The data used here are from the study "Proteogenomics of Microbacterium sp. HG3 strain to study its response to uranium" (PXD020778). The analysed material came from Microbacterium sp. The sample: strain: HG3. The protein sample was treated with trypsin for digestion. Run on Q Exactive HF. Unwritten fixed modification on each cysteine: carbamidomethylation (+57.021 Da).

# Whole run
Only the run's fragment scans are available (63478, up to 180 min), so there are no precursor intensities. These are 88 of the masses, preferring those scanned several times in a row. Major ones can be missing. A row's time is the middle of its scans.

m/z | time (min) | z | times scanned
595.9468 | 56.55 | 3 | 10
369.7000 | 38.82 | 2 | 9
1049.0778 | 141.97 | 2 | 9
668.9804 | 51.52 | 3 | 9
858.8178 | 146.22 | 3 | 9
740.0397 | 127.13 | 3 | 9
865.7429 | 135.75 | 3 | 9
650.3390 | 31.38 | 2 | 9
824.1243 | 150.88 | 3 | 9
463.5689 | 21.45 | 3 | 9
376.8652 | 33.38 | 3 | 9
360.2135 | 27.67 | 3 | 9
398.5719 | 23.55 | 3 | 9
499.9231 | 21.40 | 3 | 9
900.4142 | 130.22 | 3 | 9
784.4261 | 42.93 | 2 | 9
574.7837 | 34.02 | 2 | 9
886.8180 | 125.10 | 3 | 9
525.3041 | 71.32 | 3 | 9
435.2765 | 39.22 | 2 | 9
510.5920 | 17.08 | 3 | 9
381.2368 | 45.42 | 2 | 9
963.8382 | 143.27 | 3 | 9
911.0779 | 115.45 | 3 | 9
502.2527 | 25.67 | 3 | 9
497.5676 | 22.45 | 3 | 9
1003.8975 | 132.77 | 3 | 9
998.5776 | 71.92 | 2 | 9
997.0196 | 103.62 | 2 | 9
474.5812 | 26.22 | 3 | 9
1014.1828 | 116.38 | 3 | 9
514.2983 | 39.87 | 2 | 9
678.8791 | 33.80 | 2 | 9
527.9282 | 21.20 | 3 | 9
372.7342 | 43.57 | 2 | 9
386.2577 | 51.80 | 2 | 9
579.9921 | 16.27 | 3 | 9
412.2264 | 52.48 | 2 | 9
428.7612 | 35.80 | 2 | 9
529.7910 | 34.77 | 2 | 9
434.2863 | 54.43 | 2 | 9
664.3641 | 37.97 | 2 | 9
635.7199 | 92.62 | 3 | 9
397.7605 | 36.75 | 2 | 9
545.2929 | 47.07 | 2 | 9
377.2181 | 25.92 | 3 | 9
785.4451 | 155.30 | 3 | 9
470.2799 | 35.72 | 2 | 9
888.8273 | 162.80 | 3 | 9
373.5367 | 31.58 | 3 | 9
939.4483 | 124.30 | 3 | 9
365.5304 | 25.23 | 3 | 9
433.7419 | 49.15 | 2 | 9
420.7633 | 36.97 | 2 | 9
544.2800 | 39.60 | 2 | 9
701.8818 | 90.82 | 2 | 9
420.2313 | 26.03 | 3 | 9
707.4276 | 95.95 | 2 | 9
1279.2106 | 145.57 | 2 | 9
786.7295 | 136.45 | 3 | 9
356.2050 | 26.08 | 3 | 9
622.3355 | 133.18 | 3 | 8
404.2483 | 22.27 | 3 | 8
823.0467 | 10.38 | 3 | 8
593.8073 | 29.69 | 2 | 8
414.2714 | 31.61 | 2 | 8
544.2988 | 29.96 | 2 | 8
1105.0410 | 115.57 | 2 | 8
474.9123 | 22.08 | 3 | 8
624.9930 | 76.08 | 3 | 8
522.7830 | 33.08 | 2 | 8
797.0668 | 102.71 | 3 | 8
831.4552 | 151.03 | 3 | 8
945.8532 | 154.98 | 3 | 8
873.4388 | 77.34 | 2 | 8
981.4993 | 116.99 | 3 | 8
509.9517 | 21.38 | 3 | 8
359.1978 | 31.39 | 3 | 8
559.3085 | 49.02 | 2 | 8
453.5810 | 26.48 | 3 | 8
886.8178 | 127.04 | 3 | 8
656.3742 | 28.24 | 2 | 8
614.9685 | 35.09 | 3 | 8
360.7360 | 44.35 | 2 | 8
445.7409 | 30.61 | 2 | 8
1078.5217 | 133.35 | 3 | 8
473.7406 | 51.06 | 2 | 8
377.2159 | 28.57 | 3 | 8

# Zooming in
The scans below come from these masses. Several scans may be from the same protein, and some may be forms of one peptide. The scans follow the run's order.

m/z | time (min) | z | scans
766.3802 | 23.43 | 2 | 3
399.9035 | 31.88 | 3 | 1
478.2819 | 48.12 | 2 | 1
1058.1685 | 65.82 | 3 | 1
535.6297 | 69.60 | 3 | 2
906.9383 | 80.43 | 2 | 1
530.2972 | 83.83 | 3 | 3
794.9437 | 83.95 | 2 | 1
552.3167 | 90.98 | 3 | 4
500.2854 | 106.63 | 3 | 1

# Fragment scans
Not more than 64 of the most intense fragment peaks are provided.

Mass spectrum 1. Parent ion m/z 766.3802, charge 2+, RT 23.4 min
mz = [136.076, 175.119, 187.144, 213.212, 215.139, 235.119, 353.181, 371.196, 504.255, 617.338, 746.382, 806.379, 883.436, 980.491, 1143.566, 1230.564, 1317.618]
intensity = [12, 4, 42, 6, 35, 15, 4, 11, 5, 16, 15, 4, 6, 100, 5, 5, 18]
Labelled peaks:
136.076,imm Y
175.119,y1
187.144,a2
215.139,b2
235.119,int. PH
371.196,b4-H2O
504.255,y5
617.338,y6
746.382,y7
883.436,y8
980.491,y9
1143.566,y10
1317.618,y12
Potential peptides: {"TLSSYPHELSGGQR": "99%"}
Protein: ABC transporter (MLI01_02760, A0A4Y4B0V5, Microbacterium maritypicum)

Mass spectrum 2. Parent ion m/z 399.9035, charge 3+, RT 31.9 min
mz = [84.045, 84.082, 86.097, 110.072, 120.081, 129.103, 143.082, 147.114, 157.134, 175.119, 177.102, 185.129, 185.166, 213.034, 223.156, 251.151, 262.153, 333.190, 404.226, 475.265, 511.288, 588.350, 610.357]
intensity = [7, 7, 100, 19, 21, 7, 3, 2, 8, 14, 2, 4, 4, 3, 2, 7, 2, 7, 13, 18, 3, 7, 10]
Labelled peaks:
84.082,imm K-NH3
86.097,imm L/I
143.082,int. AA
157.134,int. IA-CO
175.119,y1
185.129,int. IA
262.153,y2
333.190,y3
404.226,y4
475.265,y5
511.288,b5
588.350,y6
610.357,b6
Potential peptides: {"KGPDLVIAAASR": "99%"}

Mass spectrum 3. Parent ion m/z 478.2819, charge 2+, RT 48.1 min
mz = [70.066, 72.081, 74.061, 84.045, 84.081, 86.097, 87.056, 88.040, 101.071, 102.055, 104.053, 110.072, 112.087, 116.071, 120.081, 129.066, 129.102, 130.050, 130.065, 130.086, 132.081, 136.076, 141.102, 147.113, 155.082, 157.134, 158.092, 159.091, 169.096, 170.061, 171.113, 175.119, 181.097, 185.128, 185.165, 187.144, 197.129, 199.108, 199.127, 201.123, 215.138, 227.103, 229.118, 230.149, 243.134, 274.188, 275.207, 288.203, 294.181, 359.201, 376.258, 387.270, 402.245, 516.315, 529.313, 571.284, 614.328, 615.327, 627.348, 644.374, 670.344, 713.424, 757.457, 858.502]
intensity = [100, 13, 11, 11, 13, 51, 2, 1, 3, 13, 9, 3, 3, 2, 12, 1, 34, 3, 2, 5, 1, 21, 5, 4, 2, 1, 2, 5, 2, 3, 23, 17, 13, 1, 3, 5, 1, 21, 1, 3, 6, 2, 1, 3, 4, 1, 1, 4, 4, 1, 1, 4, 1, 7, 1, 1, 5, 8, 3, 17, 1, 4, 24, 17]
Labelled peaks:
70.066,imm P
72.081,imm V
74.061,imm T
84.045,imm Q-NH3
86.097,imm L/I
101.071,imm Q
112.087,imm R-NH3
158.092,y1-NH3
171.113,a2
175.119,y1
181.097,b2-H2O
187.144,int. TI-CO
197.129,int. TI-H2O
199.108,b2
215.138,int. TI
243.134,int. Q[+0.9840]L
274.188,y2
294.181,b3-H2O
387.270,y3
516.315,y4
627.348,y5-NH3
644.374,y5
757.457,y6
858.502,y7
Potential peptides: {"PTIQQ[+0.9840]LVR": "98%"}
Protein: Small ribosomal subunit protein uS12 (rpsL, A0A147F007, Microbacterium testaceum)

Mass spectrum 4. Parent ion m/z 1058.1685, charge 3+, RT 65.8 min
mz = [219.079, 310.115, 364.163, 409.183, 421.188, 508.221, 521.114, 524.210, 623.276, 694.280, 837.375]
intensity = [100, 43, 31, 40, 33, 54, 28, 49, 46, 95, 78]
Labelled peaks:
219.079,int. MS
310.115,b3
364.163,y3
409.183,b4
421.188,y4
508.221,y5
524.210,b5
623.276,b6
694.280,y7
837.375,b8
Potential peptides: {"HGDVDVVDHVSFTVRPGETMSLVGESGCGK via the M+1 peak": "90%"}
Protein: ABC transporter (MLI01_02760, A0A4Y4B0V5, Microbacterium maritypicum)

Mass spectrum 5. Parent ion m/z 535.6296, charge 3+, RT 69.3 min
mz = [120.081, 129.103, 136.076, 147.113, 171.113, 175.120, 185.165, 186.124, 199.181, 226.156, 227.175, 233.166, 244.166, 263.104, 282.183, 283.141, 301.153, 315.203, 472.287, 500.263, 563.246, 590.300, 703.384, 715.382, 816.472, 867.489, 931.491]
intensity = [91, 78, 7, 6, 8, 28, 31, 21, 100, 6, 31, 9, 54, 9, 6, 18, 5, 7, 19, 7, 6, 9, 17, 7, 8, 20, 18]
Labelled peaks:
120.081,imm F
129.103,y1-H2O
147.113,y1
186.124,int. GK
199.181,a2
226.156,y2-H2O
227.175,b2
244.166,y2
263.104,int. FD
301.153,int. DGK
315.203,y3
590.300,y5
703.384,y6
816.472,y7
867.489,y8-CH4SO
931.491,y8
Potential peptides: {"ILFDGKDLLQM[+15.9949]APK": "99%"}
Protein: ABC transporter (MLI01_02760, A0A4Y4B0V5, Microbacterium maritypicum)

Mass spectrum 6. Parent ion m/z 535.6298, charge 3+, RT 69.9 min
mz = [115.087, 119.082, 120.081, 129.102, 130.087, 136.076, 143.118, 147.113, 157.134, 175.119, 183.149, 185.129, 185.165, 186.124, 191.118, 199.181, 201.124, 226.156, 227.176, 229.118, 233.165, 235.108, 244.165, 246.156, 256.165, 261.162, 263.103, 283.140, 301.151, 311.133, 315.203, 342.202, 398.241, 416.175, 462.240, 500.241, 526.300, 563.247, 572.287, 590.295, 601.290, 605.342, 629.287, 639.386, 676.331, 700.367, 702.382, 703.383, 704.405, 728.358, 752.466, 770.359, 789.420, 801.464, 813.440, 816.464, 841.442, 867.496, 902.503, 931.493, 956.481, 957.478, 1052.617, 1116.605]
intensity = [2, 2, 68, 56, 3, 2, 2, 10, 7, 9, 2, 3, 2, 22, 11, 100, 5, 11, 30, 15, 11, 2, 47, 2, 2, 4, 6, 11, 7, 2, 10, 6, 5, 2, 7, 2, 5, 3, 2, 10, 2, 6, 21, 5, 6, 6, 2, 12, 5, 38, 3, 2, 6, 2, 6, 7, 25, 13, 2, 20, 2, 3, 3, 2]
The same precursor as scan 5. Recurring here: that scan's b2, y1, y2, y3, y5, y6, y7 and y8.
Labelled peaks:
120.081,imm F
129.102,y1-H2O
130.087,y1-NH3
147.113,y1
186.124,int. GK
199.181,a2
201.124,int. DL-CO
226.156,y2-H2O
227.176,b2
229.118,int. DL
233.165,int. LF-CO
235.108,int. FD-CO
244.165,y2
261.162,int. LF
263.103,int. FD
301.151,int. DGK
315.203,y3
342.202,int. DLL
398.241,y4-CH4SO
416.175,int. DGKD
462.240,y4
526.300,y5-CH4SO
590.295,y5
639.386,y6-CH4SO
703.383,y6
752.466,y7-CH4SO
789.420,b7
816.464,y7
867.496,y8-CH4SO
902.503,b8
931.493,y8
1052.617,y10-CH4SO
1116.605,y10
Potential peptides: {"ILFDGKDLLQM[+15.9949]APK": "99%"}
Protein: ABC transporter (MLI01_02760, A0A4Y4B0V5, Microbacterium maritypicum)

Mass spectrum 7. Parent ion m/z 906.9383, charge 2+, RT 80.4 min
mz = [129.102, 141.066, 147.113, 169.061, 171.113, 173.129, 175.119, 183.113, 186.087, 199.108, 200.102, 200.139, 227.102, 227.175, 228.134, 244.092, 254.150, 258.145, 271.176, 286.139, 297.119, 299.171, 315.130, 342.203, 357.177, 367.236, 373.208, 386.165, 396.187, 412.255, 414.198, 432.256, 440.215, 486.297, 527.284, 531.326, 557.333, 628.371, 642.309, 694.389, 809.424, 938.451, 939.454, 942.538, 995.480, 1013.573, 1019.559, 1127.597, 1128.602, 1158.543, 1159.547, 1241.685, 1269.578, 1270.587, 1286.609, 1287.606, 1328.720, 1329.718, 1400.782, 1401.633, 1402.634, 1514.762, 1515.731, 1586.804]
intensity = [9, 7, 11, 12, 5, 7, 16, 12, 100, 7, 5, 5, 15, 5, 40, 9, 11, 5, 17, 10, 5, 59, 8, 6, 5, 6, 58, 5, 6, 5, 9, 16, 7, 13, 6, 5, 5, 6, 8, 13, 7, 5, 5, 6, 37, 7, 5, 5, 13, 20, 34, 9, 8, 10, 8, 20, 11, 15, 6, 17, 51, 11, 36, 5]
Labelled peaks:
169.061,b2-NH3
175.119,y1
186.087,b2
258.145,int. VSA
271.176,a3
299.171,b3
342.203,int. ILD
357.177,int. LDQ
412.255,b4
432.256,y4
527.284,b5
531.326,y5
694.389,y6
809.424,y7
938.451,y8
939.454,y8 isotope
995.480,y9
1158.543,y10
1269.578,y11-NH3
1270.587,y11-NH3 isotope
1286.609,y11
1401.633,y12
Potential peptides: {"ANILDQYGEDYVSAVR": "99%"}
Protein: ABC transporter (MLI01_02760, A0A4Y4B0V5, Microbacterium maritypicum)

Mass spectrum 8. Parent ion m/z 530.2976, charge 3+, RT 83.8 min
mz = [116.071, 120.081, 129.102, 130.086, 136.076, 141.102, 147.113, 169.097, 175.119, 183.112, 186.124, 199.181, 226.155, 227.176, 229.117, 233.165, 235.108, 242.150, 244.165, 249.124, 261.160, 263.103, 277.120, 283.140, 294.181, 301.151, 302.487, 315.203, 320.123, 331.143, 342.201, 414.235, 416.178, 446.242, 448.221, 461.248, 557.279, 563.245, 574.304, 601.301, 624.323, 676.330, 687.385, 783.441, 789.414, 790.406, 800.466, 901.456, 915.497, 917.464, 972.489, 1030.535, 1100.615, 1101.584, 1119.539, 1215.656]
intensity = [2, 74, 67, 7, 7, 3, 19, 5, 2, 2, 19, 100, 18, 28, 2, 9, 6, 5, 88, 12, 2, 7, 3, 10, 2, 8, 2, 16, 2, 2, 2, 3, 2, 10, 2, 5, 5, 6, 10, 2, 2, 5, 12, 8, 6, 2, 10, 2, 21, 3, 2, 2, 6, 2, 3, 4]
Against scan 5, the neutral mass is about 16.00 Da lighter. Shared peaks include scan 5's b2, y1, y2 and y3. Moved by the same mass: that scan's y5 to 574.304, y6 to 687.385, y7 to 800.466, y8 to 915.497.
Labelled peaks:
120.081,imm F
129.102,y1-H2O
130.086,y1-NH3
141.102,int. AP-CO
147.113,y1
169.097,int. AP
186.124,int. GK
199.181,a2
226.155,y2-H2O
227.176,b2
229.117,int. DL
233.165,int. LF-CO
235.108,int. FD-CO
242.150,int. LQ
244.165,y2
261.160,int. LF
263.103,int. FD
301.151,int. DGK
315.203,y3
320.123,int. FDG
331.143,int. QMA
342.201,int. DLL
414.235,int. GKDL
416.178,int. DGKD
446.242,y4
448.221,int. FDGK
557.279,y5-NH3
574.304,y5
687.385,y6
783.441,y7-NH3
789.414,b7
800.466,y7
915.497,y8
1100.615,y10
Potential peptides: {"ILFDGKDLLQMAPK": "99%"}
Protein: ABC transporter (MLI01_02760, A0A4Y4B0V5, Microbacterium maritypicum)

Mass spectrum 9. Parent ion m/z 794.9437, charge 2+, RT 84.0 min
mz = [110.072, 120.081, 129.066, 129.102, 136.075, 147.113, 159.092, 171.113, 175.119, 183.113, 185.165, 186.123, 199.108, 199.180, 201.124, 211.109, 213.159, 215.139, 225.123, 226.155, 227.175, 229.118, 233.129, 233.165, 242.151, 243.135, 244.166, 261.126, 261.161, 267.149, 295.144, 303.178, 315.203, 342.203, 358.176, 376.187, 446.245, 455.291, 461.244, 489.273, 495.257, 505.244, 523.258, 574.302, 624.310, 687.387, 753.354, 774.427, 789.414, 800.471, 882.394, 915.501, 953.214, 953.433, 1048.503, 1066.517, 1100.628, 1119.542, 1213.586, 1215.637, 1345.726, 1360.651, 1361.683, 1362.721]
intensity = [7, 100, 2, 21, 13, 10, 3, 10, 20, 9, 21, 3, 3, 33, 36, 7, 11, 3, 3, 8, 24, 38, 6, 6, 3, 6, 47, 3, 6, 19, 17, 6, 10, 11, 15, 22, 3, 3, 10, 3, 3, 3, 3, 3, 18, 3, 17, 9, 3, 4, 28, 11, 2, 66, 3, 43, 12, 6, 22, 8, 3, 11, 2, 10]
The same neutral mass as scan 8, in a different charge state and at about the same time. Shared peaks include that scan's y2, y3, y4, y5, y6, y7, y8 and y10.
Labelled peaks:
120.081,imm F
129.102,y1-H2O
147.113,y1
199.180,a2
226.155,y2-H2O
227.175,b2
244.166,y2
315.203,y3
342.203,int. DLL
446.245,y4
489.273,b4
574.302,y5
687.387,y6
789.414,b7
800.471,y7
915.501,y8
1100.628,y10
1215.637,y11
1345.726,b12
1362.721,y12
Potential peptides: {"ILFDGKDLLQMAPK": "99%"}
Protein: ABC transporter (MLI01_02760, A0A4Y4B0V5, Microbacterium maritypicum)
Another precursor seems to contribute: EVFFLAEEYSAQR (2+), giving y1 175.119, b2 229.118, y2 303.178, b3 376.187, y4 461.244, b4 523.258, y5 624.310, y6 753.354, y7 882.394, y8 953.433, y9 1066.517, y10 1213.586, y11 1360.651

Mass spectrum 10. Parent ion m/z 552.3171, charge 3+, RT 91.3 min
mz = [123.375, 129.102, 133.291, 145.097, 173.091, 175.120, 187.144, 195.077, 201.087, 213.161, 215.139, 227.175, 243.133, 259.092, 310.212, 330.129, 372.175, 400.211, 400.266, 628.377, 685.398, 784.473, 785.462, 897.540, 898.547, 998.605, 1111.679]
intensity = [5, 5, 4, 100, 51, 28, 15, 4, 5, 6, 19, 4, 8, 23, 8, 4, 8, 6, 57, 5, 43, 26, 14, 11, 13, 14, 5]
Labelled peaks:
145.097,a2
173.091,b2
175.120,y1
187.144,int. LT-CO
201.087,int. AE
213.161,int. LV
215.139,int. LT
227.175,int. LL
243.133,int. EL
259.092,int. EE
330.129,int. AEE
372.175,int. EEL
400.266,y3
628.377,y5
685.398,y6
784.473,y7
897.540,y8
998.605,y9
1111.679,y10
Potential peptides: {"TAEELLTLVGLDPKR": "99%"}
Protein: ABC transporter (MLI01_02760, A0A4Y4B0V5, Microbacterium maritypicum)

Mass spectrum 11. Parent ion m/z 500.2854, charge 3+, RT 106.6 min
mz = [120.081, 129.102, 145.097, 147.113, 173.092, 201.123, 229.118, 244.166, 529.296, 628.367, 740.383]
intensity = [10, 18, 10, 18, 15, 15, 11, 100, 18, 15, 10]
Relative to scan 10, the neutral mass is about 156.10 Da lighter. Recurring here: that scan's b2. Moved by the same mass: that scan's y3 to 244.166 (y2 here), y6 to 529.296 (y5 here), y7 to 628.367 (y6 here).
Labelled peaks:
129.102,y1-H2O
145.097,a2
147.113,y1
173.092,b2
201.123,int. LD-CO
229.118,int. LD
244.166,y2
529.296,y5
628.367,y6
740.383,b7-H2O
Potential peptides: {"TAEELLTLVGLDPK": "90%"}
Protein: ABC transporter (MLI01_02760, A0A4Y4B0V5, Microbacterium maritypicum)

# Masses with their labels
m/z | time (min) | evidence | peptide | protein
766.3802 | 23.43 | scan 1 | TLSSYPHELSGGQR | ABC transporter (A0A4Y4B0V5)
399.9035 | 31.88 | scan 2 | KGPDLVIAAASR | -
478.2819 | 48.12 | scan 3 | PTIQQ[+0.9840]LVR | rpsL
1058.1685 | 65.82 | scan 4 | HGDVDVVDHVSFTVRPGETMSLVGESGCGK via the M+1 peak | ABC transporter (A0A4Y4B0V5)
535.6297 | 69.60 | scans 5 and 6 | ILFDGKDLLQM[+15.9949]APK | ABC transporter (A0A4Y4B0V5)
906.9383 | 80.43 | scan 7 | ANILDQYGEDYVSAVR | ABC transporter (A0A4Y4B0V5)
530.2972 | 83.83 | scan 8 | ILFDGKDLLQMAPK | ABC transporter (A0A4Y4B0V5)
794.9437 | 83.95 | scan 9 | ILFDGKDLLQMAPK | ABC transporter (A0A4Y4B0V5)
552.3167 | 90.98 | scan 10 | TAEELLTLVGLDPKR | ABC transporter (A0A4Y4B0V5)
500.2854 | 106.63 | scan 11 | TAEELLTLVGLDPK | ABC transporter (A0A4Y4B0V5)

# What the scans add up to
- Scans 1, 4, 5, 6, 7, 8, 9, 10 and 11: 6 peptides of ABC transporter (MLI01_02760, A0A4Y4B0V5, Microbacterium maritypicum). These scans cover residues 165-180, 380-409, 430-443 and 485-513 of its 683 residues.